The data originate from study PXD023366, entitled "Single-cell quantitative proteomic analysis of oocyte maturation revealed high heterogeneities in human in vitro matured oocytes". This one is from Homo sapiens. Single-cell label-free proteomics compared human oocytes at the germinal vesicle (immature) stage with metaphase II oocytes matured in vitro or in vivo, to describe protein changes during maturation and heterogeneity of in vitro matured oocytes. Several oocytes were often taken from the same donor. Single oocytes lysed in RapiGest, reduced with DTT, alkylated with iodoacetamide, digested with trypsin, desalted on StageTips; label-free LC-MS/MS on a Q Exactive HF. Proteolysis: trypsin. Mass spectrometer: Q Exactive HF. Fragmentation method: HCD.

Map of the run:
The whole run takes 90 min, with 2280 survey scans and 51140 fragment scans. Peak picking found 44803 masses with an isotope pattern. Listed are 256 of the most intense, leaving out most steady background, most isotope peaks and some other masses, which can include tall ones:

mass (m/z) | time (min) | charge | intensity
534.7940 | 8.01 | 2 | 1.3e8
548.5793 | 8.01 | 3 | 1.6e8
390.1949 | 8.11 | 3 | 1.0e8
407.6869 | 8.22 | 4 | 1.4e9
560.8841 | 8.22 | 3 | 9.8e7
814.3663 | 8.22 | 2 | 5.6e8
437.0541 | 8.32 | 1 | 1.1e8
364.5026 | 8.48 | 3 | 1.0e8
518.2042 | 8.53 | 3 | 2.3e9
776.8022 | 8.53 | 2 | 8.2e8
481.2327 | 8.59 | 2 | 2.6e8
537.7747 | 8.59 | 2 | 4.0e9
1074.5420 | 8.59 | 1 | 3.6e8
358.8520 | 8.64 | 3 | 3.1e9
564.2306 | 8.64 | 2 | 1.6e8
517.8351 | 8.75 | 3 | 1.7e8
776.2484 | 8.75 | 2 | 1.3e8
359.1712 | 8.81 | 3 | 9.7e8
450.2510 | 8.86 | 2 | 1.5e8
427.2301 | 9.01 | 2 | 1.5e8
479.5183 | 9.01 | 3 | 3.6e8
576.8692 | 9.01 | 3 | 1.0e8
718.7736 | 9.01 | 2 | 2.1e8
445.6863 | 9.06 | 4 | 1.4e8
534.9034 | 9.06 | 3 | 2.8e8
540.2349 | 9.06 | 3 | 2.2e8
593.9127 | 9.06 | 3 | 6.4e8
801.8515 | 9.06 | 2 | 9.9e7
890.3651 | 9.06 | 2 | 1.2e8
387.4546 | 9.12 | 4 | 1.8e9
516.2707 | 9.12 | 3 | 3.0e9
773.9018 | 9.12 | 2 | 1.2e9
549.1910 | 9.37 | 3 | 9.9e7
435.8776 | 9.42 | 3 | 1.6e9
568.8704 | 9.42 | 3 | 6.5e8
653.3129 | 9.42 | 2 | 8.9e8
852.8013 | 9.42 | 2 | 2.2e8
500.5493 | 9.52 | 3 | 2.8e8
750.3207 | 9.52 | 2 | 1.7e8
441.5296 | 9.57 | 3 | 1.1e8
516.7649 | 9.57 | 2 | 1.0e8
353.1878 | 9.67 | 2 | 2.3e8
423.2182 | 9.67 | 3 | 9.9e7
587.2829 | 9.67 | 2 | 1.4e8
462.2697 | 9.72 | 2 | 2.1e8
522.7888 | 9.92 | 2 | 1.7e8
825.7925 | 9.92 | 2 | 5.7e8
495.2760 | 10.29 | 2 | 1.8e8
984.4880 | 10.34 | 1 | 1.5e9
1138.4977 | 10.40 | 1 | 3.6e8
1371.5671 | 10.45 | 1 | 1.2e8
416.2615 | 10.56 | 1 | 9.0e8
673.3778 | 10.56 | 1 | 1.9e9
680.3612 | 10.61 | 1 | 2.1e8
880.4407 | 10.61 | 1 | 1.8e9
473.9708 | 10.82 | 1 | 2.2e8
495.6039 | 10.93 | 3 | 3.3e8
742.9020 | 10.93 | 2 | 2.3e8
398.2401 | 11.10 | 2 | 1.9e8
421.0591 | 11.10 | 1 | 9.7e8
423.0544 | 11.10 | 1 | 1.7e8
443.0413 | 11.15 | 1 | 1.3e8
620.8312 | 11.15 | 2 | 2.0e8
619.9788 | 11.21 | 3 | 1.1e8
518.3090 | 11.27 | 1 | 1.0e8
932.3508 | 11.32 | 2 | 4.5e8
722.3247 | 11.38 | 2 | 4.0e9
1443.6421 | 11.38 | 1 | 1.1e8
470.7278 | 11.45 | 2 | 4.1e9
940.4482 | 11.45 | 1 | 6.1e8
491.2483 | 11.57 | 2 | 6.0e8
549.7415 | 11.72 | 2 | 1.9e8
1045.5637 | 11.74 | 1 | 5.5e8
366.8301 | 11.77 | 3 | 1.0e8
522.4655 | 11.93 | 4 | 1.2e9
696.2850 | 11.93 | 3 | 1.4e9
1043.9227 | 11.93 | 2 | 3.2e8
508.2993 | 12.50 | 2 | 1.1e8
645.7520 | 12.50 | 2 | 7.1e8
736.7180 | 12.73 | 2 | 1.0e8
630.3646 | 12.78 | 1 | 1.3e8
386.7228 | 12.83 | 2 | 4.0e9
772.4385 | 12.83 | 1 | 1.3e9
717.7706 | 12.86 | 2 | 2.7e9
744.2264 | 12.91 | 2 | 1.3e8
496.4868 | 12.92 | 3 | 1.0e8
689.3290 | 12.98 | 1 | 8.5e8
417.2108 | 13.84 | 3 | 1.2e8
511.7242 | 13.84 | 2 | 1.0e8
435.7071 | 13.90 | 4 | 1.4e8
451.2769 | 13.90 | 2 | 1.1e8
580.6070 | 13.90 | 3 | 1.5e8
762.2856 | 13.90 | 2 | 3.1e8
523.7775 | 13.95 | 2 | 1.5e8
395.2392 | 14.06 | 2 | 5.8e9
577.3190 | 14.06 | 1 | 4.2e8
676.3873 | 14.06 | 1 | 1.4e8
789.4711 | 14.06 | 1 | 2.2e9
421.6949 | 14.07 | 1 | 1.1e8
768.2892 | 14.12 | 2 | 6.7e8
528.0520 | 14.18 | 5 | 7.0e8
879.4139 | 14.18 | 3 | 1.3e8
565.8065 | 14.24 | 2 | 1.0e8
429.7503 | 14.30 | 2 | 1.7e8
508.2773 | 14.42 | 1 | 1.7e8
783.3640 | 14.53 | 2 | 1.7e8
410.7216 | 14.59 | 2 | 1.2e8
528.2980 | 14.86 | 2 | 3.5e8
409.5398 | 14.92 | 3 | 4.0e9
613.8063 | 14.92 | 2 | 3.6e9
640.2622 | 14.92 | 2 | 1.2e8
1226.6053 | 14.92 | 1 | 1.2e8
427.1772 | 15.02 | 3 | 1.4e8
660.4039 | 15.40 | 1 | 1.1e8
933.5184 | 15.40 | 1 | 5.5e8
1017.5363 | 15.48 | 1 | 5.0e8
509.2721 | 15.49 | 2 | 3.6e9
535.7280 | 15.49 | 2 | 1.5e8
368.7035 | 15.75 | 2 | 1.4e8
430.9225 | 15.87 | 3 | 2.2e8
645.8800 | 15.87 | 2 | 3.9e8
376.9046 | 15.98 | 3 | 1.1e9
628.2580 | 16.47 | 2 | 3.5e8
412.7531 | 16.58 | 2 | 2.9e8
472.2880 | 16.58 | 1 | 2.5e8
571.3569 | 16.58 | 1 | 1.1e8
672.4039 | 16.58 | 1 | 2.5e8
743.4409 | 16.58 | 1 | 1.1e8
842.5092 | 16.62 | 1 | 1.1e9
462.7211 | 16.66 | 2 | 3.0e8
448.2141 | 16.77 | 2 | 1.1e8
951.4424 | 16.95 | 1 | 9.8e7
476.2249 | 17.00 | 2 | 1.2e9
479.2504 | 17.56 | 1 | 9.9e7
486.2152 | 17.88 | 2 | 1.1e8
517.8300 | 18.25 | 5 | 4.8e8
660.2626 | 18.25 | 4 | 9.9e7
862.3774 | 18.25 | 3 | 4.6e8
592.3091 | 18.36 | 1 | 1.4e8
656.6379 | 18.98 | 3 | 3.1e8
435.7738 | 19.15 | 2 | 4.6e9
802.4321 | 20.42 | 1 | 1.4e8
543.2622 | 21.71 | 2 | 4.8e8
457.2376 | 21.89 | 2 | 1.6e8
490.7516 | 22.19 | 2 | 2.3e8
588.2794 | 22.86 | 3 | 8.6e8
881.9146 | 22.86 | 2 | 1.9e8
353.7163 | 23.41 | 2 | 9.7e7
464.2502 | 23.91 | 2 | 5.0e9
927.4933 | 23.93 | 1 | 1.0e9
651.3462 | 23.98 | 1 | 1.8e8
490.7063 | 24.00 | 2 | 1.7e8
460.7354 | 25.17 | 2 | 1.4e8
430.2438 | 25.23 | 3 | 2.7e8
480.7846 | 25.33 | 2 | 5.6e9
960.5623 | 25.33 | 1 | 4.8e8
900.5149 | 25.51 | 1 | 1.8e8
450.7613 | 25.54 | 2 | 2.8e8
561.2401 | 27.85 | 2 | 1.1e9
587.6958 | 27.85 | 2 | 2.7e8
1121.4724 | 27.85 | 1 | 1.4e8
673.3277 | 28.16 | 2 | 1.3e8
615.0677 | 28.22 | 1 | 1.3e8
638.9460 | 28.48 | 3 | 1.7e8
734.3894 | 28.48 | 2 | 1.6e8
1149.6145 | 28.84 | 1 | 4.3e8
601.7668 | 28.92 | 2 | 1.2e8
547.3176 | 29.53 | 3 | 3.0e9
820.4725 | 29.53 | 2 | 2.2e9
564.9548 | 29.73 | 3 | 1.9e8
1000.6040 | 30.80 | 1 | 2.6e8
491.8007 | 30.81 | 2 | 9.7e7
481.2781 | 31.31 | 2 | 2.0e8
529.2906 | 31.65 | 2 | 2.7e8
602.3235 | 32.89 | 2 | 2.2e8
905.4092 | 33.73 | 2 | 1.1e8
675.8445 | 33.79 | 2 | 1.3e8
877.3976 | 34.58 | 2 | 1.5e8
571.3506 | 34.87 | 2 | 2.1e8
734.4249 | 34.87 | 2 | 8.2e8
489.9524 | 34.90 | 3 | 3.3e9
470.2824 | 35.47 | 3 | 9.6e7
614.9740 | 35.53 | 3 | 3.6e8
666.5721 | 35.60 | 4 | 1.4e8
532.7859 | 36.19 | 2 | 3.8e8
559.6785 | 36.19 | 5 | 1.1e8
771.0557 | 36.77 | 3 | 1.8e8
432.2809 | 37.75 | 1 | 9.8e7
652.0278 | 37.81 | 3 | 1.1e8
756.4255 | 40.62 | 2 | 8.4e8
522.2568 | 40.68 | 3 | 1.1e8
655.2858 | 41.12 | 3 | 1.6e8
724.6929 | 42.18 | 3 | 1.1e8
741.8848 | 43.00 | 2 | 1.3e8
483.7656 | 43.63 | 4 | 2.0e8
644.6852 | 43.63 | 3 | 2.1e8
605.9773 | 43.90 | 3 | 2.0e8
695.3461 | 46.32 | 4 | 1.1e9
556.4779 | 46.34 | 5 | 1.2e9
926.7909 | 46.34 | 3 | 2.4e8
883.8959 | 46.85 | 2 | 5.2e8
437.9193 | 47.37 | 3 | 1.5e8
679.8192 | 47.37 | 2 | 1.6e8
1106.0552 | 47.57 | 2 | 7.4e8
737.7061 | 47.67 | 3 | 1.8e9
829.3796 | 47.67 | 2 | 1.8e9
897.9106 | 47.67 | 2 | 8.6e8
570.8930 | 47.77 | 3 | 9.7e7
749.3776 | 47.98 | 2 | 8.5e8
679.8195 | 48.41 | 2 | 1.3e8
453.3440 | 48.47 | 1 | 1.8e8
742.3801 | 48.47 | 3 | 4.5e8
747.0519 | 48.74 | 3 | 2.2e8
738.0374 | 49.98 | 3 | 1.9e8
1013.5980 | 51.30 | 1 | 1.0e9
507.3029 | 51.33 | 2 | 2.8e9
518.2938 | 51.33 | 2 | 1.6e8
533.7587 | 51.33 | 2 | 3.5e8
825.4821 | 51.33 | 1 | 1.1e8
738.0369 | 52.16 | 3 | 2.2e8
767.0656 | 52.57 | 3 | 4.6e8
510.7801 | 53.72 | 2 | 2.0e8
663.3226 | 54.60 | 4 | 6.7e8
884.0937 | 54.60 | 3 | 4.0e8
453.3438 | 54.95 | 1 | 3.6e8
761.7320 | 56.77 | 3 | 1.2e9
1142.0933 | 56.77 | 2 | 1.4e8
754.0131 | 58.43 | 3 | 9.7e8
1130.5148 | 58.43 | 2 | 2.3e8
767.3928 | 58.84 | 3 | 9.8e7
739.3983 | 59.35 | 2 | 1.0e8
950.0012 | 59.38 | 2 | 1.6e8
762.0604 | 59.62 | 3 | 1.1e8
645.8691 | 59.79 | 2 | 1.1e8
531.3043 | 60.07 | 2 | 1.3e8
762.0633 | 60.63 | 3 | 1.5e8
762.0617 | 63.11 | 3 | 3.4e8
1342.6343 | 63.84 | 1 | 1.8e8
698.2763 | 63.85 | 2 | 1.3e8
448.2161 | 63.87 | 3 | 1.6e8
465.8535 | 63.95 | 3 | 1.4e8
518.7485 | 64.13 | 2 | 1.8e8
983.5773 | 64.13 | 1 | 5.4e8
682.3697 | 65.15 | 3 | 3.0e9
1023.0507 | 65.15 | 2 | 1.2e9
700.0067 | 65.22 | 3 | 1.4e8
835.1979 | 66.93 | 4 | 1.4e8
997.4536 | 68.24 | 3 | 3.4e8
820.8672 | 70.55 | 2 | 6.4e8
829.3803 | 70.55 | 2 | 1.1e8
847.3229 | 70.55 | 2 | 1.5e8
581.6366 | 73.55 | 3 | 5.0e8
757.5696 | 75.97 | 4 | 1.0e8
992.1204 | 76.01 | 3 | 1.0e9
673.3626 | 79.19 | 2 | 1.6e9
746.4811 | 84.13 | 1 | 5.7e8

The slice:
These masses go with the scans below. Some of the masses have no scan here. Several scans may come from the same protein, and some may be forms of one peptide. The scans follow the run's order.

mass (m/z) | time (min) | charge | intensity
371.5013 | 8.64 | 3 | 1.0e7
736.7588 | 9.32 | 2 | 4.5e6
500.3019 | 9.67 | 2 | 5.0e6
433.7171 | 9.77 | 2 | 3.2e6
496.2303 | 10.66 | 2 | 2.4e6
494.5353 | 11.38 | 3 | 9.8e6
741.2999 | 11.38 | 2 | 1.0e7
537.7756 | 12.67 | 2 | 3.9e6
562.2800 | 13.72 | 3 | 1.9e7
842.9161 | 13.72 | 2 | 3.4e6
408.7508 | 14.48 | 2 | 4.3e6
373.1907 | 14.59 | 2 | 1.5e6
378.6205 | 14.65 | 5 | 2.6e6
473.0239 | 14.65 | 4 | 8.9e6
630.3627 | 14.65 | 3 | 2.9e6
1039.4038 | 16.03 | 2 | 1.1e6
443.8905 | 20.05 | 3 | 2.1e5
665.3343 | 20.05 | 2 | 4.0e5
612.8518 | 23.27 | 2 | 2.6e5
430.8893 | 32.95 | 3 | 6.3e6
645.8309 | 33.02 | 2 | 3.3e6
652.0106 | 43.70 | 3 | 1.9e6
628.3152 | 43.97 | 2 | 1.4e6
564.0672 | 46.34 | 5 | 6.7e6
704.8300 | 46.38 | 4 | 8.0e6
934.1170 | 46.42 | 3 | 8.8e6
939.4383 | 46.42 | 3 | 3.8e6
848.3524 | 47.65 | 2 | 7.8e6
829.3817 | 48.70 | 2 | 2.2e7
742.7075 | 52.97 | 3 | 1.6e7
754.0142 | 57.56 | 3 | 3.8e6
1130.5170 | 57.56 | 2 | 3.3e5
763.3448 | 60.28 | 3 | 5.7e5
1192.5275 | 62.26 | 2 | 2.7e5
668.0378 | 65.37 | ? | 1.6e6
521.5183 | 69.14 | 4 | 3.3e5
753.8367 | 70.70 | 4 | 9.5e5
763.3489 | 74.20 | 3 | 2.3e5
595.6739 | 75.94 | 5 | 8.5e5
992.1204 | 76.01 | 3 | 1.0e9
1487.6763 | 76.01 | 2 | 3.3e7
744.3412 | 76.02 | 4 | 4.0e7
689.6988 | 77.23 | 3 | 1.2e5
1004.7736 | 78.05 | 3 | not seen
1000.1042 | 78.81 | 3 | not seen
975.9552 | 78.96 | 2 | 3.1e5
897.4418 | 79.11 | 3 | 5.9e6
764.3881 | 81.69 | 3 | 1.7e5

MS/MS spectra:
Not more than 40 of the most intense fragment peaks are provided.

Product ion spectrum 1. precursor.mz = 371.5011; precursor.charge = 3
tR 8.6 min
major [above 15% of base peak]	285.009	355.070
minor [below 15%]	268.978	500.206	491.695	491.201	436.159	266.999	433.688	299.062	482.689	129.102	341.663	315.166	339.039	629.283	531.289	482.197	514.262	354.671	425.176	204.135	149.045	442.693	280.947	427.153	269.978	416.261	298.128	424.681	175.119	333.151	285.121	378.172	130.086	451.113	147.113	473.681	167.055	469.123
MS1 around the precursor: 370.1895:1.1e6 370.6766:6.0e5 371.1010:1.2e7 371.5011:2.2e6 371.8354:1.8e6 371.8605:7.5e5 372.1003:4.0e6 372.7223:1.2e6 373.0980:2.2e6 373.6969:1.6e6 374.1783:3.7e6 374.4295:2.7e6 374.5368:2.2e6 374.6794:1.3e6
Top candidate: LDELRDEGK, carrying a calcium ion in place of two protons (+37.947 Da) at an undetermined site
Probability: 0.40
Peak assignments: y1 (147.11); y2 (204.14); y6++ (378.17); y7++ (442.69); y8++ (500.21); y1-H2O (129.10); y1-NH3 (130.09); y3-H2O (315.17); y4-NH3 (469.12); y7-H2O++ (433.69); y8-H2O++ (491.20); y8-NH3++ (491.70)

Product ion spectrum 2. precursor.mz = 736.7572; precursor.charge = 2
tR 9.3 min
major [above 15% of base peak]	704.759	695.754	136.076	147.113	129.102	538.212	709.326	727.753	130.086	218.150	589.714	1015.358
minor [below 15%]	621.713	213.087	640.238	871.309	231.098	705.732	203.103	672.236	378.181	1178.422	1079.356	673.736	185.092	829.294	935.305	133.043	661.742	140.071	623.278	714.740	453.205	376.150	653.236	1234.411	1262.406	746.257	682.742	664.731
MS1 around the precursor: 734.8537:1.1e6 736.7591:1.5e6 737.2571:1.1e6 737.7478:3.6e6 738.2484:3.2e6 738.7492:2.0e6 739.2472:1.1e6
Top candidate: ETYGEM(ox)ADC(cam)C(cam)AK + a sodium ion in place of a proton (+21.982 Da) (site open)
Probability: 0.90
Peak assignments: y1 (147.11); y2 (218.15); y3 (378.18); y4 (538.21); y5 (653.24); y7 (871.31); y9 (1079.36); y10++ (621.71); y11++ (672.24); b2 (231.10); b8 (935.31); y1-H2O (129.10); y1-NH3 (130.09); y9-CH4SO (1015.36); y10-CH4SO (1178.42); y10-CH4SO++ (589.71); y11-CH4SO++ (640.24); b2-H2O (213.09); b3-H2O (376.15); b11-CH4SO (1262.41); a2 (203.10); prec-CH4SO++ (704.76); prec-H2O++ (727.75); immonium C(cam) (133.04); immonium Y (136.08)

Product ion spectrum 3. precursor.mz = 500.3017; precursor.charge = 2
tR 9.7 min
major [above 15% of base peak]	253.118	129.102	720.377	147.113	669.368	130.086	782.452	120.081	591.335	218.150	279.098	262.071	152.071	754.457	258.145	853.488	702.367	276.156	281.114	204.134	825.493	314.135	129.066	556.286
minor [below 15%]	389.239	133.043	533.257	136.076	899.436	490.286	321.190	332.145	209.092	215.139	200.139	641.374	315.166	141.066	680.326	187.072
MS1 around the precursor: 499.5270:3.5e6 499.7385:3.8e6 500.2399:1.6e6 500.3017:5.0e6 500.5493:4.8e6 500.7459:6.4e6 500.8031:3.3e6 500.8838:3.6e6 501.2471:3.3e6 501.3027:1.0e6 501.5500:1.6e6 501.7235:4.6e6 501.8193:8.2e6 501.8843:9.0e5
Top candidate: LRDNGLLAK
Probability: 0.99
Peak assignments: y1 (147.11); y2 (218.15); b5 (556.29); b6 (669.37); b7 (782.45); b8 (853.49); y1-H2O (129.10); y1-NH3 (130.09); y2-H2O (200.14); a6 (641.37); a7 (754.46); a8 (825.49)

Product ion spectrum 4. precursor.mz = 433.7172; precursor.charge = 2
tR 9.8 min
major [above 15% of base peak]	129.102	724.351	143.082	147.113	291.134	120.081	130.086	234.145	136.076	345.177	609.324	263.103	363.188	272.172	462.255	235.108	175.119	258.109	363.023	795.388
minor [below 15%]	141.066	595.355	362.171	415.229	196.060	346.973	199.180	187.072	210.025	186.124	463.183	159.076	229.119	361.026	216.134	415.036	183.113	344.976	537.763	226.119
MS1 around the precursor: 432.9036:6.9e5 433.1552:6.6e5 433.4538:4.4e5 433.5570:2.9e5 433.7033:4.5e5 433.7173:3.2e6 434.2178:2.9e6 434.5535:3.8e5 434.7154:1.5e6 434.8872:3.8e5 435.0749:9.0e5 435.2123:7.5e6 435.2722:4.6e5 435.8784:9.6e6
Top candidate: AADFVESK
Probability: 0.99
Peak assignments: y1 (147.11); y2 (234.15); y3 (363.19); y4 (462.26); y5 (609.32); y6 (724.35); y7 (795.39); b2 (143.08); b3 (258.11); y1-H2O (129.10); y1-NH3 (130.09); y2-H2O (216.13); y3-H2O (345.18); internal-AD-CO (159.08); internal-AD (187.07); internal-VE (229.12); internal-DF-CO (235.11); internal-DF (263.10); internal-DFV (362.17); immonium F (120.08)

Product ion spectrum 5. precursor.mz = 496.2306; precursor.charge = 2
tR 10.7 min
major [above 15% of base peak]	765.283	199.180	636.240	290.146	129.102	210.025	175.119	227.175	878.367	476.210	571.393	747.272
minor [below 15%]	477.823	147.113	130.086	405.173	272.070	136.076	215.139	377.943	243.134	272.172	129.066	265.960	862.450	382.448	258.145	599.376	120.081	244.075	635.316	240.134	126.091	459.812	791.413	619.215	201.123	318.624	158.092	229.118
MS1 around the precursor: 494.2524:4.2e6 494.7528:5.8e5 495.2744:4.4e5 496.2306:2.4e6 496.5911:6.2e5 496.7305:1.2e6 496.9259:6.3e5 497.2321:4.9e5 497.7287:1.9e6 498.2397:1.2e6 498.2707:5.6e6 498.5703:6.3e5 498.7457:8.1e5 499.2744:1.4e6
Top candidate: LLEC(cam)ADDR
Probability: 0.99
Peak assignments: y1 (175.12); y2 (290.15); y3 (405.17); y4 (476.21); y5 (636.24); y5++ (318.62); y6 (765.28); y7 (878.37); b2 (227.18); y1-NH3 (158.09); y5-NH3 (619.22); y6-H2O (747.27); a2 (199.18); internal-LE-CO (215.14); internal-LE (243.13)

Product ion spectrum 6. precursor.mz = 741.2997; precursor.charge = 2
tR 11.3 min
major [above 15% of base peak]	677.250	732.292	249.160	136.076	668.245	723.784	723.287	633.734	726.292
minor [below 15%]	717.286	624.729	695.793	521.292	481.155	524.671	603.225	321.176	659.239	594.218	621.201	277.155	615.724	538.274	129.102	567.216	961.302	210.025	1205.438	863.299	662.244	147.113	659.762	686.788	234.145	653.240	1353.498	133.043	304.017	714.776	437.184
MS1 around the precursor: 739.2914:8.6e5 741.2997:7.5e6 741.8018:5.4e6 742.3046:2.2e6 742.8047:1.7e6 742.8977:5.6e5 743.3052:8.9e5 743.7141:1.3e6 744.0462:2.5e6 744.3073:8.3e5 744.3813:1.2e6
Top candidate: YIC(cam)ENQDSISSK with a calcium ion in place of two protons (+37.947 Da) (unlocalised)
Probability: 0.90
Peak assignments: y1 (147.11); y2 (234.15); y3 (321.18); y5 (521.29); y10 (1205.44); y10++ (603.23); y11++ (659.76); b2 (277.16); b3 (437.18); b7 (961.30); y1-H2O (129.10); y10-H2O++ (594.22); a2 (249.16); prec-H2O++ (732.29); immonium C(cam) (133.04); immonium Y (136.08)

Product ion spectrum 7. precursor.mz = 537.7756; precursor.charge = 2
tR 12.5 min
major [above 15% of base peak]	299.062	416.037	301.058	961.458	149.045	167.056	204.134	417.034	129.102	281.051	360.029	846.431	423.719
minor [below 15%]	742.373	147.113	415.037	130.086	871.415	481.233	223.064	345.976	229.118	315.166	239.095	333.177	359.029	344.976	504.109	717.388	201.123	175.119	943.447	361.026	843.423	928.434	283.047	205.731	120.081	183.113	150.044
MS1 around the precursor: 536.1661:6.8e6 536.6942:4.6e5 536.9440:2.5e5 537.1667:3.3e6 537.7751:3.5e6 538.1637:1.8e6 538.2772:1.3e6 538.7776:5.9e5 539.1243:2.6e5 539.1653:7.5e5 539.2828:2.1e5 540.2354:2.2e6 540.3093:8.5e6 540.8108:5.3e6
Top candidate: LDELRDEGK
Probability: 0.99
Peak assignments: y1 (147.11); y2 (204.13); y3 (333.18); y6 (717.39); y7 (846.43); y7++ (423.72); y8 (961.46); y8++ (481.23); b2 (229.12); b6 (742.37); b7 (871.42); b8 (928.43); y1-H2O (129.10); y1-NH3 (130.09); y3-H2O (315.17); y8-H2O (943.45); a2 (201.12); a7 (843.42)

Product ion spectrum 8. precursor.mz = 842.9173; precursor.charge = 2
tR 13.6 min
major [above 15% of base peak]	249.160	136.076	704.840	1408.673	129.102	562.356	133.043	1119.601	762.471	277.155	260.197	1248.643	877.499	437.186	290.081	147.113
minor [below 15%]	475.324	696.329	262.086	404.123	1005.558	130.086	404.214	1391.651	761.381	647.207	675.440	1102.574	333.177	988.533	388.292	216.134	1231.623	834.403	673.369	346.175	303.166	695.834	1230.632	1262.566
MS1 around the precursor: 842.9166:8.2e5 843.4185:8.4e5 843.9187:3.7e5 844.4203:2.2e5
Relative to scan 6, the neutral mass is about 203.24 Da heavier. The peaks in common include that scan's b2, b3 and y1. Moved by the same mass, divided by the ion's charge: that scan's y10 to 1408.67 (y12 here), y10++ to 704.84 (y12++ here), y11++ to 761.38 (y13++ here).
Top candidate: YIC(cam)ENQDSISSKLK
Probability: 0.99
Peak assignments: y1 (147.11); y2 (260.20); y3 (388.29); y4 (475.32); y5 (562.36); y6 (675.44); y7 (762.47); y8 (877.50); y9 (1005.56); y10 (1119.60); y11 (1248.64); y12 (1408.67); y12++ (704.84); y13++ (761.38); b2 (277.16); b3 (437.19); y1-H2O (129.10); y1-NH3 (130.09); y9-NH3 (988.53); y10-NH3 (1102.57); y11-H2O (1230.63); y11-NH3 (1231.62); y12-NH3 (1391.65); y12-H2O++ (695.83); y12-NH3++ (696.33); a2 (249.16); prec-NH3++ (834.40); internal-SK (216.13); internal-C(cam)E-CO (262.09); internal-C(cam)E (290.08); internal-SSK (303.17); internal-C(cam)EN (404.12); immonium C(cam) (133.04); immonium Y (136.08)

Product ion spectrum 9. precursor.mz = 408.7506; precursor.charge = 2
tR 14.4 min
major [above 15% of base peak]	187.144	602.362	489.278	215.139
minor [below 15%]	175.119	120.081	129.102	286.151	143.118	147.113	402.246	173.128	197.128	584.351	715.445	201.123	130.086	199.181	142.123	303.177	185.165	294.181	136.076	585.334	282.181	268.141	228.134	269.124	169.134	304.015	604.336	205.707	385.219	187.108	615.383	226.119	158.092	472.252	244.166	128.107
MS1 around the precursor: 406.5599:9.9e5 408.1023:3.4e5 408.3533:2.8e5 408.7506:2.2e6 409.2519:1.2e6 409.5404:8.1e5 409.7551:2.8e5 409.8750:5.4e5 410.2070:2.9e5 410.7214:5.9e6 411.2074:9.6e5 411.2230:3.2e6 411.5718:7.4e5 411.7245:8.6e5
Top candidate: TLLSVQR
Probability: 0.99
Peak assignments: y1 (175.12); y2 (303.18); y3 (402.25); y4 (489.28); y5 (602.36); y6 (715.45); b2 (215.14); y1-NH3 (158.09); y2-NH3 (286.15); y3-NH3 (385.22); y4-NH3 (472.25); y5-H2O (584.35); y5-NH3 (585.33); b2-H2O (197.13); a2 (187.14); internal-LS-CO (173.13); internal-SV (187.11); internal-LS (201.12); internal-VQ (228.13)

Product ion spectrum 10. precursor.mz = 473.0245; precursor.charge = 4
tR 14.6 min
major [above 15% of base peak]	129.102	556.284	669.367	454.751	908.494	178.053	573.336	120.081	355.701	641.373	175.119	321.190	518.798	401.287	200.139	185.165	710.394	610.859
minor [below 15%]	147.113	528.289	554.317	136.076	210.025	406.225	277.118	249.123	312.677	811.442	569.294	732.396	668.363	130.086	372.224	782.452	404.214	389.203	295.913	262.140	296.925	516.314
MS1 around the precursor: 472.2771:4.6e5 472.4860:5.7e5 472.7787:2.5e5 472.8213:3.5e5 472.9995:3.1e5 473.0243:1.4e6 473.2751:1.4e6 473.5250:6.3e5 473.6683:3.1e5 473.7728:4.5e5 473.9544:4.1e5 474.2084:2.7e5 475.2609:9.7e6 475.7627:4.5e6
Relative to scan 3, this peptide measures about 889.48 Da heavier. Shared peaks include scan 3's b5, b6 and b7.
Top candidate: LRDNGLLAKPTHGDIIR
Probability: 0.99
Peak assignments: y1 (175.12); y3 (401.29); y4 (516.31); y5 (573.34); y6 (710.39); y6++ (355.70); y7 (811.44); y7++ (406.23); y8 (908.49); y8++ (454.75); y9++ (518.80); y10++ (554.32); y11++ (610.86); b5 (556.28); b6 (669.37); b7 (782.45); a5 (528.29); a6 (641.37); internal-AK (200.14)

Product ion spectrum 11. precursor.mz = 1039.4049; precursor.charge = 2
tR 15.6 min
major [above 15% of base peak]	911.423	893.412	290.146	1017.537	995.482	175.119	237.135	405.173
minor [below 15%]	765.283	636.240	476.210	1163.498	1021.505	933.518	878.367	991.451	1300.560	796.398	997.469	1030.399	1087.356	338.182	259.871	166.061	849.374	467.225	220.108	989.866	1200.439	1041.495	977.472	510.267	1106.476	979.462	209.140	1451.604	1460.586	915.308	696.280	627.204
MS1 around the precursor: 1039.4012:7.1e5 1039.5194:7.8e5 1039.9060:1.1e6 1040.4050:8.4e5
Compared with scan 5, this peptide measures about 1086.35 Da heavier. Shared peaks include that scan's y1, y2, y3, y4, y5, y6 and y7.
Top candidate: VHTEC(triox)C(cam)HGDLLEC(cam)ADDR
Probability: 0.90
Peak assignments: y1 (175.12); y2 (290.15); y3 (405.17); y4 (476.21); y5 (636.24); y6 (765.28); y7 (878.37); y8 (991.45); y9 (1106.48); y10 (1163.50); y11 (1300.56); y12 (1460.59); y16++ (989.87); b2 (237.14); b3 (338.18); b4 (467.23); b7 (915.31); b9 (1087.36); b10 (1200.44); a2 (209.14); prec-H2O++ (1030.40)

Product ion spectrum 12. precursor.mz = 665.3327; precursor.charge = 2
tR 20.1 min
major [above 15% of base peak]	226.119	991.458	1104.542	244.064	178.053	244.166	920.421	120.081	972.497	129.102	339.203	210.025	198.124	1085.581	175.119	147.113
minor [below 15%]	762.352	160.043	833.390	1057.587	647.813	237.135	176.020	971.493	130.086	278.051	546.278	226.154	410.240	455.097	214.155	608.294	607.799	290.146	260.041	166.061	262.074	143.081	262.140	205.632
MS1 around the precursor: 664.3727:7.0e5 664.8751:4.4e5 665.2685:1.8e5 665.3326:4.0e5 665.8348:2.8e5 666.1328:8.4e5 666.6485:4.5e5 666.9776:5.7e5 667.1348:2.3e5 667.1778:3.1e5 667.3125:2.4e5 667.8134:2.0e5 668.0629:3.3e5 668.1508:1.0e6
Top candidate: PQIASASEYAHR
Probability: 0.99
Peak assignments: y1 (175.12); y4 (546.28); y6 (762.35); y7 (833.39); y8 (920.42); y9 (991.46); y10 (1104.54); b2 (226.12); b3 (339.20); b4 (410.24); y11-H2O++ (607.80); y11-NH3++ (608.29); a2 (198.12)

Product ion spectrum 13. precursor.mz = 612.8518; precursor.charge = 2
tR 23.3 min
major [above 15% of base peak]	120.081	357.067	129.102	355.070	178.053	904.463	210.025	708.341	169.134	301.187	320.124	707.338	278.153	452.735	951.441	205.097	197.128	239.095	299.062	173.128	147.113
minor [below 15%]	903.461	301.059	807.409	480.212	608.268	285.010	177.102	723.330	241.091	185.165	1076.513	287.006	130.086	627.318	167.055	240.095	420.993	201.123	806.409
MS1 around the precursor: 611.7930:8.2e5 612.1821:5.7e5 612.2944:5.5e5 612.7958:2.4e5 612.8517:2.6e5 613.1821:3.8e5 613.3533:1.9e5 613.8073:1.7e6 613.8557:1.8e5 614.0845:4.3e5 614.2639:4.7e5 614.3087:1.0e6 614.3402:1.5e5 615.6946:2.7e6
Top candidate: SLGQGTAPVLPGK
Probability: 0.25
Peak assignments: y1 (147.11); y3 (301.19); b2 (201.12); y1-H2O (129.10); y1-NH3 (130.09); a2 (173.13)

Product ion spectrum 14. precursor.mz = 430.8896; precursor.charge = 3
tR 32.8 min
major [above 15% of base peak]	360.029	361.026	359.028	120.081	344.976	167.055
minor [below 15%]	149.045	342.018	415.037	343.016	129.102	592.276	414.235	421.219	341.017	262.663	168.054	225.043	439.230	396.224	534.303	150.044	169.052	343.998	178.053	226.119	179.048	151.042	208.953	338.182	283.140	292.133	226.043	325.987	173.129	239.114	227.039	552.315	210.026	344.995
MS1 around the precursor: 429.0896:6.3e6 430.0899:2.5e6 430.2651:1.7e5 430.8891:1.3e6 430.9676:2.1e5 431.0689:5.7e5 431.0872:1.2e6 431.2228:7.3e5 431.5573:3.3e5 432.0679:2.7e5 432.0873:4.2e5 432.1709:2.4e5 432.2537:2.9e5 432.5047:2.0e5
Top candidate: SLHTLFGDKLC(cam)
Probability: 0.90
Peak assignments: y1 (179.05); y2 (292.13); y5 (592.28); b3 (338.18); b4 (439.23); b5 (552.32); b4-H2O (421.22); b5-H2O (534.30); a2 (173.13); immonium F (120.08)

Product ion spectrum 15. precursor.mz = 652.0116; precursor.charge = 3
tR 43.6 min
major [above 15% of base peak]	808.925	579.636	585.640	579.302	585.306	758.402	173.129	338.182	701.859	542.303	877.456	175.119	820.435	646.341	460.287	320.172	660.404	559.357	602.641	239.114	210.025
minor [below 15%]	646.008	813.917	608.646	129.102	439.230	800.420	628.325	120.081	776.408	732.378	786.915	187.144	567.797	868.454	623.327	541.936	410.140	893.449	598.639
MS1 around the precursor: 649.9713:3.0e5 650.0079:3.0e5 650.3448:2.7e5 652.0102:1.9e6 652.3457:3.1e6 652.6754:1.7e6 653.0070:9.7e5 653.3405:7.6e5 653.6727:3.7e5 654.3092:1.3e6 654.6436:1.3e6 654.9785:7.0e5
Top candidate: SLHTLFGDKLC(cam)TVATLR with a sodium ion in place of a proton (+21.982 Da); the site is not settled
Probability: 0.90
Peak assignments: y1 (175.12); y4 (460.29); y5 (559.36); y6 (660.40); y7 (820.44); y11++ (628.33); y12++ (701.86); y13++ (758.40); y14++ (808.93); y15++ (877.46); y15+++ (585.31); b3 (338.18); b4 (439.23); b10++ (567.80); y15-H2O++ (868.45); b3-H2O (320.17); a2 (173.13); prec-H2O+++ (646.01); prec-NH3+++ (646.34); internal-HT (239.11); immonium F (120.08); y15+++ 13C (585.64)

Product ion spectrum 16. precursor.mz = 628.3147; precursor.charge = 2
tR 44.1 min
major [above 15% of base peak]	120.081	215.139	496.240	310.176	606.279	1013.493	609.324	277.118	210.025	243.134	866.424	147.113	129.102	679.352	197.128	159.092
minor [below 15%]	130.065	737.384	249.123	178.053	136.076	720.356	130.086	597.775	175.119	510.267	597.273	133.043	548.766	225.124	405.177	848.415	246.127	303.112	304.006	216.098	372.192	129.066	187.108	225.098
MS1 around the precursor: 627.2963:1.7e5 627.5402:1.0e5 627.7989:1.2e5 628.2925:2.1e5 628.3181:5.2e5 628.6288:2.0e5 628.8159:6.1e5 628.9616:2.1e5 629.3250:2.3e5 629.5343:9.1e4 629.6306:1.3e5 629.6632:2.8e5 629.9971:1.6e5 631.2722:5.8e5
Top candidate: ELFEQLGEYK
Probability: 0.99
Peak assignments: y1 (147.11); y2 (310.18); y4 (496.24); y5 (609.32); y6 (737.38); y7 (866.42); y8 (1013.49); b2 (243.13); y1-H2O (129.10); y1-NH3 (130.09); y6-NH3 (720.36); y7-H2O (848.42); b2-H2O (225.12); b3-H2O (372.19); a2 (215.14); internal-FE-CO (249.12); internal-FE (277.12); internal-FEQ (405.18); immonium F (120.08); immonium Y (136.08)

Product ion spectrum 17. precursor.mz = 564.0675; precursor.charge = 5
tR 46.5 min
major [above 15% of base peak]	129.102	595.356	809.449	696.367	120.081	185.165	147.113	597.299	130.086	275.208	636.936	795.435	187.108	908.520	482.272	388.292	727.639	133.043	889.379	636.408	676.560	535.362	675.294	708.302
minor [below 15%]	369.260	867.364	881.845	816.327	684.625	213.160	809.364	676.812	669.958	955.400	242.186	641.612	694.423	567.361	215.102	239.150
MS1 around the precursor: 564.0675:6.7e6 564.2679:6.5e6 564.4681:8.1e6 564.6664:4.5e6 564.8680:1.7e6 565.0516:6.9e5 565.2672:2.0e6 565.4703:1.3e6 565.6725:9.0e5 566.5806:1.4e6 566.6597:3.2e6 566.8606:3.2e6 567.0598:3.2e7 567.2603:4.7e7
Top candidate: LVRPEVDVMC(cam)TAFHDNEETFLKK with a calcium ion in place of two protons (+37.947 Da) (unlocalised)
Probability: 0.90
Peak assignments: y1 (147.11); y2 (275.21); y3 (388.29); y4 (535.36); y5 (636.41); y13++ (809.36); y14++ (889.38); y15+++ (636.94); y16+++ (669.96); y17+++ (708.30); b2 (213.16); b3 (369.26); b5 (595.36); b6 (694.42); b7 (809.45); b8 (908.52); b16+++ (641.61); b17+++ (684.63); b18+++ (727.64); y1-H2O (129.10); y1-NH3 (130.09); a2 (185.17); a5 (567.36); internal-VD-CO (187.11); internal-VD (215.10); internal-LK (242.19); internal-VRPE (482.27); immonium F (120.08); immonium C(cam) (133.04)

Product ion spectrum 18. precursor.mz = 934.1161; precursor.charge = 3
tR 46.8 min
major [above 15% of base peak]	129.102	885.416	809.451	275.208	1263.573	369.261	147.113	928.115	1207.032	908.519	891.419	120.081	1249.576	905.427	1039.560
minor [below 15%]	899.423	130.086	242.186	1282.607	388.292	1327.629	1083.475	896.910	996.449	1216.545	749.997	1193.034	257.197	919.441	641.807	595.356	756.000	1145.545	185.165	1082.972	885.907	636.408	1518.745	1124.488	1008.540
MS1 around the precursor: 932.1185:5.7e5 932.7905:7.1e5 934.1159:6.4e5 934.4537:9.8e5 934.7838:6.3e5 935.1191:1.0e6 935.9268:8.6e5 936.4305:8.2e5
Top candidate: none found

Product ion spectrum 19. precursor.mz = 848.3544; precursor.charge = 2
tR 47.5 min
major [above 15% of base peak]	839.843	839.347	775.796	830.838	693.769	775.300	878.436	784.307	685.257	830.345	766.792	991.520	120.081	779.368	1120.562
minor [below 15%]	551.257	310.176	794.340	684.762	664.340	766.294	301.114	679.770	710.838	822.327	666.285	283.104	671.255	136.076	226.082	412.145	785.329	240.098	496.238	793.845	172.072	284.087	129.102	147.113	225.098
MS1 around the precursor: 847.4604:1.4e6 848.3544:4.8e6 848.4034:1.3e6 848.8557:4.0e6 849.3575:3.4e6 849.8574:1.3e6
Top candidate: QNC(cam)ELFEQLGEYK, carrying a calcium ion in place of two protons (+37.947 Da) at an undetermined site
Probability: 0.40
Peak assignments: y1 (147.11); y2 (310.18); y4 (496.24); y1-H2O (129.10); y12-NH3++ (775.80); b2-H2O (225.10); b2-NH3 (226.08); b6-NH3 (775.30); prec-H2O++ (839.35); prec-NH3++ (839.84); immonium F (120.08); immonium Y (136.08)

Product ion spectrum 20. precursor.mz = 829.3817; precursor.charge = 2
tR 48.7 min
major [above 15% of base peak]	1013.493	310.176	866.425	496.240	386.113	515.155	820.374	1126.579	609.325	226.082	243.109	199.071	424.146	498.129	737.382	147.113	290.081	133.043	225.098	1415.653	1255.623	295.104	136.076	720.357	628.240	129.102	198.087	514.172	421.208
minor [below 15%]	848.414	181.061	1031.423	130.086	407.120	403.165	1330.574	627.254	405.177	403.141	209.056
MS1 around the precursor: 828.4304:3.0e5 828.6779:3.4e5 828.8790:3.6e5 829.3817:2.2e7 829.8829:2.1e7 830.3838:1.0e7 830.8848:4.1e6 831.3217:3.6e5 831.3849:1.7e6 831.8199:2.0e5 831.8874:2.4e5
Relative to scan 16, this peptide measures about 402.13 Da heavier. Recurring here: scan 16's y1, y2, y4, y5, y6, y7 and y8.
Top candidate: QNC(cam)ELFEQLGEYK
Probability: 0.99
Peak assignments: y1 (147.11); y2 (310.18); y4 (496.24); y5 (609.33); y6 (737.38); y7 (866.43); y8 (1013.49); y9 (1126.58); y10 (1255.62); y11 (1415.65); b2 (243.11); b3 (403.14); y1-H2O (129.10); y1-NH3 (130.09); y3-H2O (421.21); y6-NH3 (720.36); y7-H2O (848.41); b2-H2O (225.10); b2-NH3 (226.08); b3-NH3 (386.11); b4-H2O (514.17); b4-NH3 (515.16); b5-H2O (627.25); b5-NH3 (628.24); b8-H2O (1031.42); b11-H2O (1330.57); prec-H2O++ (820.37); internal-C(cam)E (290.08); internal-C(cam)EL (403.17); internal-FEQ (405.18); immonium C(cam) (133.04); immonium Y (136.08)

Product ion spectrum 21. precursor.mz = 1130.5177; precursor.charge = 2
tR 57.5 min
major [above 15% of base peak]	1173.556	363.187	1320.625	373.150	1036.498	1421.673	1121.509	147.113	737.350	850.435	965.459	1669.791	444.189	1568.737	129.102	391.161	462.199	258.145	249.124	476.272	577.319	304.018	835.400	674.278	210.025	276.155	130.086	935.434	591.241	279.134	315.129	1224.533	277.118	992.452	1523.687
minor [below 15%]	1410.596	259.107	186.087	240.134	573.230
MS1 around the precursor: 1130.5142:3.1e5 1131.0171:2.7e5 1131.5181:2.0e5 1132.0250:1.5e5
Top candidate: EFNAETFTFHADIC(cam)TLSEK
Probability: 0.99
Peak assignments: y1 (147.11); y2 (276.16); y3 (363.19); y4 (476.27); y5 (577.32); y6 (737.35); y7 (850.44); y8 (965.46); y9 (1036.50); y10 (1173.56); y11 (1320.63); y12 (1421.67); y13 (1568.74); y14 (1669.79); y14++ (835.40); y16++ (935.43); y17++ (992.45); b2 (277.12); b3 (391.16); b4 (462.20); b5 (591.24); b10 (1224.53); b12 (1410.60); b13 (1523.69); y1-H2O (129.10); y1-NH3 (130.09); y2-H2O (258.15); b2-H2O (259.11); b3-H2O (373.15); b4-H2O (444.19); b5-H2O (573.23); b6-H2O (674.28); a2 (249.12); prec-H2O++ (1121.51); internal-NA (186.09); internal-NAE (315.13)

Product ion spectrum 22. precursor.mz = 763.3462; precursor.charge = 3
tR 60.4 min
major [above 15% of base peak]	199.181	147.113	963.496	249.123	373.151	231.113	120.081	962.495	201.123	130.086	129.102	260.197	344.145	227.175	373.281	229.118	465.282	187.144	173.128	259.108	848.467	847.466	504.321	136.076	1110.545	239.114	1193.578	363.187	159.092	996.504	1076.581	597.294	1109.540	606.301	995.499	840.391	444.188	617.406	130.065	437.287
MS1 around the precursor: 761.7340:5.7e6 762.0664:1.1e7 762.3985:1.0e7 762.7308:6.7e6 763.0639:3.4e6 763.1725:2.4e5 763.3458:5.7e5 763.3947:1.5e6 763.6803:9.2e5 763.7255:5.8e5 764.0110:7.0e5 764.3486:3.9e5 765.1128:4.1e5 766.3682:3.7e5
Top candidate: EFNAET(fo)FTFHADIC(cam)TLSEK
Probability: 0.10
Other possibilities: EFNAETFT(fo)FHADIC(cam)TLSEK (0.10); EFNAETFTFHADIC(cam)T(fo)LSEK (0.10)
Peak assignments, assuming the first: y1 (147.11); y3 (363.19); y1-H2O (129.10); y1-NH3 (130.09); y14-H2O++ (840.39); b2-H2O (259.11); b3-H2O (373.15); b4-H2O (444.19); a2 (249.12); immonium F (120.08)

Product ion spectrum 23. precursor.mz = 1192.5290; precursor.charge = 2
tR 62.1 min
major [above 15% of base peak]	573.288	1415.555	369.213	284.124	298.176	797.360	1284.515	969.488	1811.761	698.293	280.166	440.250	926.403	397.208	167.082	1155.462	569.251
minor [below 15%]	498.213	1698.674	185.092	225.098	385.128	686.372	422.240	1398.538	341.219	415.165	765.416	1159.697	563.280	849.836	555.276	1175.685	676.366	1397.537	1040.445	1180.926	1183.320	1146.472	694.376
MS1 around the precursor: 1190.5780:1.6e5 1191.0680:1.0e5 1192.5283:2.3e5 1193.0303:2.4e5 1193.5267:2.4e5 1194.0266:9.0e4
Top candidate: SHC(cam)IAEVENDEMPADLPSLAAD
Probability: 0.99
Peak assignments: y6 (573.29); y7 (686.37); y10 (969.49); b2 (225.10); b3 (385.13); b4 (498.21); b5 (569.25); b6 (698.29); b7 (797.36); b8 (926.40); b9 (1040.45); b10 (1155.46); b11 (1284.52); b12 (1415.56); b15 (1698.67); b15++ (849.84); b16 (1811.76); y6-H2O (555.28); b12-H2O (1397.54); b12-NH3 (1398.54); internal-PS-H2O (167.08); internal-PS (185.09); internal-LPS-H2O (280.17); internal-PAD (284.12); internal-LPS (298.18); internal-PSLA (369.21); internal-PADL (397.21); internal-MPAD (415.17); internal-PSLAA (440.25)

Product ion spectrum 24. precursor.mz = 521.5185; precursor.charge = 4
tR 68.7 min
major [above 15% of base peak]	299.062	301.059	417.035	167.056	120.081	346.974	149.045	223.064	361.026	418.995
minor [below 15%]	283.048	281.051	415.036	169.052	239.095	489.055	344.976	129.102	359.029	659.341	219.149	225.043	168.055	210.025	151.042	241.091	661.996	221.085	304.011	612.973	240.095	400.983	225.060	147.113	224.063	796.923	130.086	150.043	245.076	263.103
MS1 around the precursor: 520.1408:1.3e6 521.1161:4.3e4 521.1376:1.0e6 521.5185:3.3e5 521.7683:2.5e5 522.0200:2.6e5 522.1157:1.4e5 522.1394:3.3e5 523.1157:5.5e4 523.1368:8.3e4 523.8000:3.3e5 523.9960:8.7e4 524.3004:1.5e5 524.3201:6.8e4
Top candidate: VFDEFKPLVEEPQNLIK plus a potassium ion in place of a proton (+37.956 Da), site not determined
Probability: 0.40
Peak assignments: y1 (147.11); y11++ (659.34); y13++ (796.92); y15+++ (612.97); y16+++ (662.00); y1-H2O (129.10); y1-NH3 (130.09); a2 (219.15); immonium F (120.08)

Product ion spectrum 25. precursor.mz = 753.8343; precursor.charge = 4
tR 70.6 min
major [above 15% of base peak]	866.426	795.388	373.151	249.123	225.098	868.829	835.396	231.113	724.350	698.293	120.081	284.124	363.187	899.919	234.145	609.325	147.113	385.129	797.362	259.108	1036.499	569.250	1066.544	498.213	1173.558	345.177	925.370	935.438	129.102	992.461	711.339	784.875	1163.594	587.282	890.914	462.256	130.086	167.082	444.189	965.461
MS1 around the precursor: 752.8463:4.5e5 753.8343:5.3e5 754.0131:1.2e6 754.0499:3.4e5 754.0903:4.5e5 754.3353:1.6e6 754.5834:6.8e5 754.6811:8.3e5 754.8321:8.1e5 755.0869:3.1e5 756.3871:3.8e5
Relative to scan 23, the neutral mass is about 628.26 Da heavier. The peaks in common include scan 23's b2, b3, b4, b5, b6 and b7.
Top candidate: SHC(cam)IAEVENDEM(ox)PADLPSLAADFVESK with a sodium ion in place of a proton (+21.982 Da); the site is not settled
Probability: 0.90
Peak assignments: y1 (147.11); y2 (234.15); y3 (363.19); y4 (462.26); y5 (609.33); y6 (724.35); y7 (795.39); y8 (866.43); y10 (1066.54); y11 (1163.59); b2 (225.10); b3 (385.13); b4 (498.21); b5 (569.25); b6 (698.29); b7 (797.36); b15++ (868.83); b16++ (925.37); y1-H2O (129.10); y1-NH3 (130.09); y3-H2O (345.18); internal-PAD (284.12); immonium F (120.08)

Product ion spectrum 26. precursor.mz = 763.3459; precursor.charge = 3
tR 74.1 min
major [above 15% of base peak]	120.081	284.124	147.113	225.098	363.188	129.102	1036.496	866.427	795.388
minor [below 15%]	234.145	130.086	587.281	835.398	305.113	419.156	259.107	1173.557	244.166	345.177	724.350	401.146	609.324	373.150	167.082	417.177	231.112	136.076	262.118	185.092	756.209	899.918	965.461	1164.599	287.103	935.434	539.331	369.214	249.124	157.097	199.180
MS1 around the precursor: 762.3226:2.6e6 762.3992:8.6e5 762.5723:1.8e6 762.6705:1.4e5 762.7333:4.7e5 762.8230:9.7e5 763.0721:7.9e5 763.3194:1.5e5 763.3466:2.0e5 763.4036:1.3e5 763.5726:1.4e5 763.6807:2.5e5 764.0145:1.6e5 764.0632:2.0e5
Relative to scan 21, this peptide measures about 28.00 Da heavier. The peaks in common include that scan's y1, y3, y8, y9, y10, y14++ and y16++. Shifted by that mass: scan 21's b2 to 305.11, b3 to 419.16.
Top candidate: (fo)-EFNAETFTFHADIC(cam)TLSEK
Probability: 0.80
Peak assignments: y1 (147.11); y3 (363.19); y8 (965.46); y9 (1036.50); y10 (1173.56); y10++ (587.28); y14++ (835.40); y15++ (899.92); y16++ (935.43); b2 (305.11); b3 (419.16); y1-H2O (129.10); y1-NH3 (130.09); y3-H2O (345.18); b2-H2O (287.10); b3-H2O (401.15); internal-TF-H2O (231.11); internal-TF (249.12); internal-FN (262.12); immonium F (120.08)

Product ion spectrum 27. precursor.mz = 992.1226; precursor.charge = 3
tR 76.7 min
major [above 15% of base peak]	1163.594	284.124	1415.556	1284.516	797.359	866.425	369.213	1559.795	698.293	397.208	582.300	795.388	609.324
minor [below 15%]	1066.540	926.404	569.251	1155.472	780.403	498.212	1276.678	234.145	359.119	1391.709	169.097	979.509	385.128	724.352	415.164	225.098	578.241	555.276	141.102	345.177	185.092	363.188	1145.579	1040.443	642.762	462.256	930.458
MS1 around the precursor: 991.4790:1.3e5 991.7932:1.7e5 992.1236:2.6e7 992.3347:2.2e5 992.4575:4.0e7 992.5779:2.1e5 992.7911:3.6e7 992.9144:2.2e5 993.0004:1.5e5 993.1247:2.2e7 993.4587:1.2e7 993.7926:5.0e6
Compared with scan 23, the neutral mass is about 590.30 Da heavier. Shared peaks include that scan's b5, b6, b7, b8, b9, b10, b11 and b12. Shifted by that mass: that scan's y6 to 1163.59 (y11 here), y7 to 1276.68 (y12 here), y10 to 1559.80 (y15 here).
Top candidate: SHC(cam)IAEVENDEMPADLPSLAADFVESK
Probability: 0.99
Peak assignments: y2 (234.15); y3 (363.19); y4 (462.26); y5 (609.32); y6 (724.35); y7 (795.39); y8 (866.43); y9 (979.51); y10 (1066.54); y11 (1163.59); y11++ (582.30); y12 (1276.68); y13 (1391.71); y15 (1559.80); y15++ (780.40); b2 (225.10); b3 (385.13); b4 (498.21); b5 (569.25); b6 (698.29); b7 (797.36); b8 (926.40); b9 (1040.44); b10 (1155.47); b10++ (578.24); b11 (1284.52); b11++ (642.76); b12 (1415.56); y3-H2O (345.18); y11-H2O (1145.58); internal-PA-CO (141.10); internal-PA (169.10); internal-PS (185.09); internal-PAD (284.12); internal-END (359.12); internal-PSLA (369.21); internal-PADL (397.21); internal-MPAD (415.16); internal-PSLAAD (555.28)

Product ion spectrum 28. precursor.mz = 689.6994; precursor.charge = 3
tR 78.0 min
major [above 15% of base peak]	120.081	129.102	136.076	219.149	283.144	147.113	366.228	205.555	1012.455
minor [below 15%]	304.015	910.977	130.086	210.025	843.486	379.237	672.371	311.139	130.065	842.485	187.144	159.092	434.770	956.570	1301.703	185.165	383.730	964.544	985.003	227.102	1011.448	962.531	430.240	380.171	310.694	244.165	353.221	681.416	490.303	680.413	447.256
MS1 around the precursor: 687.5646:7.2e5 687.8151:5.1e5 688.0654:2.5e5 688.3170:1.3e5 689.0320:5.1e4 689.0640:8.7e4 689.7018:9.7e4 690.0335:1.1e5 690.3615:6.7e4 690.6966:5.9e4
Top candidate: VFDEFKPLVEEPQNLIK and a sodium ion in place of a proton (+21.982 Da), position not fixed by the fragments
Probability: 0.40
Peak assignments: y1 (147.11); y3++ (187.14); y4++ (244.17); y15++ (910.98); y1-H2O (129.10); y1-NH3 (130.09); a2 (219.15); immonium F (120.08)

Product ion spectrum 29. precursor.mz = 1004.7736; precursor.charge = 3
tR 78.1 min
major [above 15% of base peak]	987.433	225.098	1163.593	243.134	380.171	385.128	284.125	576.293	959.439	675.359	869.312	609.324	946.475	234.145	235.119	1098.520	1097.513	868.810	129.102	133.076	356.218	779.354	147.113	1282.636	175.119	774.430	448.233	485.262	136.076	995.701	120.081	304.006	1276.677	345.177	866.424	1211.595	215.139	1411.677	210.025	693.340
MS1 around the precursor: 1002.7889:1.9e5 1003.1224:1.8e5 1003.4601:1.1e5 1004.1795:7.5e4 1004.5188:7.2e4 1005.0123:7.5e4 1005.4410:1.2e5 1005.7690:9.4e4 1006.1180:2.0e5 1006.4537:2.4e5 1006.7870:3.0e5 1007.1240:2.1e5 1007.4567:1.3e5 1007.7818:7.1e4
Top candidate: SHC(cam)IAEVENDEMPADLPSLAADFVESK plus a potassium ion in place of a proton (+37.956 Da), site not determined
Probability: 0.40
Peak assignments: y1 (147.11); y2 (234.15); y5 (609.32); y8 (866.42); y11 (1163.59); y12 (1276.68); b2 (225.10); b3 (385.13); b15++ (868.81); y1-H2O (129.10); y3-H2O (345.18); y18-NH3++ (959.44); b7-H2O (779.35); internal-PAD (284.13); immonium F (120.08); b15++ 13C (869.31)

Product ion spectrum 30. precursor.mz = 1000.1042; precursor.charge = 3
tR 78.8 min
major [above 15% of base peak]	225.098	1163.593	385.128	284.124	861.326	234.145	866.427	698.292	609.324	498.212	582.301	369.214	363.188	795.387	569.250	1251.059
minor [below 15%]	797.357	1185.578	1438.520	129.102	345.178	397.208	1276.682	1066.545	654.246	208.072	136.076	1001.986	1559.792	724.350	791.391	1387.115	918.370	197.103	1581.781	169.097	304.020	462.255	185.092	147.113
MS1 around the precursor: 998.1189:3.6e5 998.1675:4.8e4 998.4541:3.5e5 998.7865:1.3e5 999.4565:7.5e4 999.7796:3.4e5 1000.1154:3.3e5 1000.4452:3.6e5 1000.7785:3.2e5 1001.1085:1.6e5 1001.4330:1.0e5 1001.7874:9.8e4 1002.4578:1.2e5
Compared with scan 27, the neutral mass is about 23.94 Da heavier. The peaks in common include scan 27's y6, y7, y8, y10, y11, y11++, y12 and y15.
Top candidate: SHC(cam)IAEVENDEMPADLPSLAADFVESK plus an aluminium ion in place of three protons (+23.958 Da), site not determined
Probability: 0.90
Peak assignments: y1 (147.11); y2 (234.15); y3 (363.19); y4 (462.26); y5 (609.32); y6 (724.35); y7 (795.39); y8 (866.43); y10 (1066.55); y11 (1163.59); y11++ (582.30); y12 (1276.68); y15 (1559.79); y23++ (1251.06); b2 (225.10); b3 (385.13); b4 (498.21); b5 (569.25); b6 (698.29); b7 (797.36); b16++ (918.37); y1-H2O (129.10); y3-H2O (345.18); a2 (197.10); internal-PA (169.10); internal-PS (185.09); internal-PAD (284.12); internal-PSLA (369.21); internal-PADL (397.21)

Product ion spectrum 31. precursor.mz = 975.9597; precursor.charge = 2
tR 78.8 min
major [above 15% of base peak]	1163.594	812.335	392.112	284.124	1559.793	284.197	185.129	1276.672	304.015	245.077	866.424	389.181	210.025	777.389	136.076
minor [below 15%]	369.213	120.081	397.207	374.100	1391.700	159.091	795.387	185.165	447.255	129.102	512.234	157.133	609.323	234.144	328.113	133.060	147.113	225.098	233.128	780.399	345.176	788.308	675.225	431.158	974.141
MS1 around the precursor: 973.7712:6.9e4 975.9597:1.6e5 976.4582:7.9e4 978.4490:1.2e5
Compared with scan 27, the neutral mass is about 1023.44 Da lighter. The peaks in common include that scan's y5, y7, y8, y11, y12, y13, y15 and y15++. Shifted by that mass: scan 27's b12 to 392.11 (b3 here).
Top candidate: DEM(ox)PADLPSLAADFVESK
Probability: 0.99
Peak assignments: y1 (147.11); y2 (234.14); y5 (609.32); y7 (795.39); y8 (866.42); y11 (1163.59); y12 (1276.67); y13 (1391.70); y15 (1559.79); y15++ (780.40); b2 (245.08); b3 (392.11); b6 (675.23); b7 (788.31); y1-H2O (129.10); y3-H2O (345.18); b3-CH4SO (328.11); b3-H2O (374.10); internal-LA-CO (157.13); internal-LA (185.13); internal-PAD (284.12); internal-PSLA (369.21); internal-PADL (397.21); internal-M(ox)PAD (431.16); immonium F (120.08)

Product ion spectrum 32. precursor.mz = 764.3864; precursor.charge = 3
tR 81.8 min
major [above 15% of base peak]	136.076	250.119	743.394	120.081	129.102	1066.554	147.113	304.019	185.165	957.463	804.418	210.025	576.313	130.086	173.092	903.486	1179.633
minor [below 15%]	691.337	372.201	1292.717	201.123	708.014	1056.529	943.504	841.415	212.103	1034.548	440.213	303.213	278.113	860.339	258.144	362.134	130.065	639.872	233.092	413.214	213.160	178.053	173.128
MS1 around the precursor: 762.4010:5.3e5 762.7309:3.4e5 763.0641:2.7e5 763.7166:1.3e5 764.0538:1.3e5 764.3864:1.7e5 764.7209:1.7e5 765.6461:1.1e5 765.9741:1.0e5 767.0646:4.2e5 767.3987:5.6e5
Top candidate: LGPGGLDPVEVYESLPEELQK plus a sodium ion in place of a proton (+21.982 Da), site not determined
Probability: 0.40
Peak assignments: y1 (147.11); y6 (743.39); y6++ (372.20); y8 (943.50); y14++ (841.42); b10 (957.46); b11 (1056.53); y1-H2O (129.10); y1-NH3 (130.09); y2-NH3 (258.14); internal-GPG (212.10); internal-PGGLD (440.21); immonium Y (136.08)

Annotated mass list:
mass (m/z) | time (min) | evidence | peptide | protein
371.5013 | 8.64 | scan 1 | LDELRDEGK and a calcium ion in place of two protons (+37.947 Da), position not fixed by the fragments (only a guess) | ALB, if the peptide is right
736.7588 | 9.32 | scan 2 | ETYGEM(ox)ADC(cam)C(cam)AK plus a sodium ion in place of a proton (+21.982 Da), site not determined | ALB
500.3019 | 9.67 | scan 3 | LRDNGLLAK | OAT
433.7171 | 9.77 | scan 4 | AADFVESK | ALB
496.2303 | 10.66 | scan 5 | LLEC(cam)ADDR | ALB
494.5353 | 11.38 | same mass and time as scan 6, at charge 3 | YIC(cam)ENQDSISSK plus a calcium ion in place of two protons (+37.947 Da), site not determined | ALB
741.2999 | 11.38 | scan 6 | YIC(cam)ENQDSISSK and a calcium ion in place of two protons (+37.947 Da), position not fixed by the fragments | ALB
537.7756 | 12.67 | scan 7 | LDELRDEGK | ALB
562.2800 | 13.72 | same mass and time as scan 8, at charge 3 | YIC(cam)ENQDSISSKLK | ALB
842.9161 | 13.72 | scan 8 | YIC(cam)ENQDSISSKLK | ALB
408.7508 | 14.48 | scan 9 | TLLSVQR | DPPA3
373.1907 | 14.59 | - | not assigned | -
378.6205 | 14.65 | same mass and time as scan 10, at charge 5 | LRDNGLLAKPTHGDIIR | OAT
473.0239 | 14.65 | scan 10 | LRDNGLLAKPTHGDIIR | OAT
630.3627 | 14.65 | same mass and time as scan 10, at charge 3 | LRDNGLLAKPTHGDIIR | OAT
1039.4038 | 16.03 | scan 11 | VHTEC(triox)C(cam)HGDLLEC(cam)ADDR | ALB
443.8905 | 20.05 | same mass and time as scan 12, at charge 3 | PQIASASEYAHR | PLIN3
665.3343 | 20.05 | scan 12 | PQIASASEYAHR | PLIN3
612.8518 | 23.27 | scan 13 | SLGQGTAPVLPGK (only a guess) | TCOF1, if the peptide is right
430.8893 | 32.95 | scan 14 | SLHTLFGDKLC(cam) | ALB
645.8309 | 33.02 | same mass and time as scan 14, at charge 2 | SLHTLFGDKLC(cam) | ALB
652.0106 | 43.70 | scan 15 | SLHTLFGDKLC(cam)TVATLR with a sodium ion in place of a proton (+21.982 Da) (unlocalised) | ALB
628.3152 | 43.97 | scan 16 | ELFEQLGEYK | ALB
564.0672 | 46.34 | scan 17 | LVRPEVDVMC(cam)TAFHDNEETFLKK plus a calcium ion in place of two protons (+37.947 Da), site not determined | ALB
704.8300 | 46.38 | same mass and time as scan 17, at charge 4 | LVRPEVDVMC(cam)TAFHDNEETFLKK plus a calcium ion in place of two protons (+37.947 Da), site not determined | ALB
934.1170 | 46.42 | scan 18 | not assigned | -
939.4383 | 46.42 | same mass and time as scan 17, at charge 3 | LVRPEVDVMC(cam)TAFHDNEETFLKK + a calcium ion in place of two protons (+37.947 Da) (site open) | ALB
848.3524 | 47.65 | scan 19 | QNC(cam)ELFEQLGEYK + a calcium ion in place of two protons (+37.947 Da) (site open) (only a guess) | ALB, if the peptide is right
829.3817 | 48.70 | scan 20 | QNC(cam)ELFEQLGEYK | ALB
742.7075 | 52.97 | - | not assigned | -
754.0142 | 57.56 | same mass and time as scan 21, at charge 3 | EFNAETFTFHADIC(cam)TLSEK | ALB
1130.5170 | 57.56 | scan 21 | EFNAETFTFHADIC(cam)TLSEK | ALB
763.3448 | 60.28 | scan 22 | EFNAET(fo)FTFHADIC(cam)TLSEK (only a guess) | ALB, if the peptide is right
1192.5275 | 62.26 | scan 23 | SHC(cam)IAEVENDEMPADLPSLAAD | ALB
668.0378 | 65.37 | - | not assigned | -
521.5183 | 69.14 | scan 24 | VFDEFKPLVEEPQNLIK and a potassium ion in place of a proton (+37.956 Da), position not fixed by the fragments (only a guess) | ALB, if the peptide is right
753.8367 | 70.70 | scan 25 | SHC(cam)IAEVENDEM(ox)PADLPSLAADFVESK and a sodium ion in place of a proton (+21.982 Da), position not fixed by the fragments | ALB
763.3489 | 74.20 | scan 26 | (fo)-EFNAETFTFHADIC(cam)TLSEK (uncertain) | ALB, if the peptide is right
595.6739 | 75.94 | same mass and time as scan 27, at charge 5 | SHC(cam)IAEVENDEMPADLPSLAADFVESK | ALB
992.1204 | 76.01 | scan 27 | SHC(cam)IAEVENDEMPADLPSLAADFVESK | ALB
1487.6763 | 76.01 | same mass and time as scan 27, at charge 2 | SHC(cam)IAEVENDEMPADLPSLAADFVESK | ALB
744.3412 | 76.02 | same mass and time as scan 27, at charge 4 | SHC(cam)IAEVENDEMPADLPSLAADFVESK | ALB
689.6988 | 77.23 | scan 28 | VFDEFKPLVEEPQNLIK, carrying a sodium ion in place of a proton (+21.982 Da) at an undetermined site (only a guess) | ALB, if the peptide is right
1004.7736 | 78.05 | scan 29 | SHC(cam)IAEVENDEMPADLPSLAADFVESK, carrying a potassium ion in place of a proton (+37.956 Da) at an undetermined site (only a guess) | ALB, if the peptide is right
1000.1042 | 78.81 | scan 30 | SHC(cam)IAEVENDEMPADLPSLAADFVESK, carrying an aluminium ion in place of three protons (+23.958 Da) at an undetermined site | ALB
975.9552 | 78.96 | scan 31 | DEM(ox)PADLPSLAADFVESK | ALB
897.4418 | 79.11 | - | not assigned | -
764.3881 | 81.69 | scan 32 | LGPGGLDPVEVYESLPEELQK with a sodium ion in place of a proton (+21.982 Da); the site is not settled (only a guess) | CDC37, if the peptide is right

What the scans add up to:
- Scans 2, 4, 5, 6, 7, 8, 11, 14, 15, 16, 17, 20, 21, 23, 25, 27, 30 and 31: 16 peptides of Albumin (ALB, P02768). These scans cover residues 89-117, 139-161, 206-214, 265-281, 287-300, 311-337, 414-426 and 525-543 of its 609 residues. Scans 1, 19, 22, 24, 26, 28 and 29 may belong here too.
- Scans 3 and 10: 2 peptides of Ornithine aminotransferase, mitochondrial (OAT, P04181). These scans cover residues 397-413 of its 439 residues.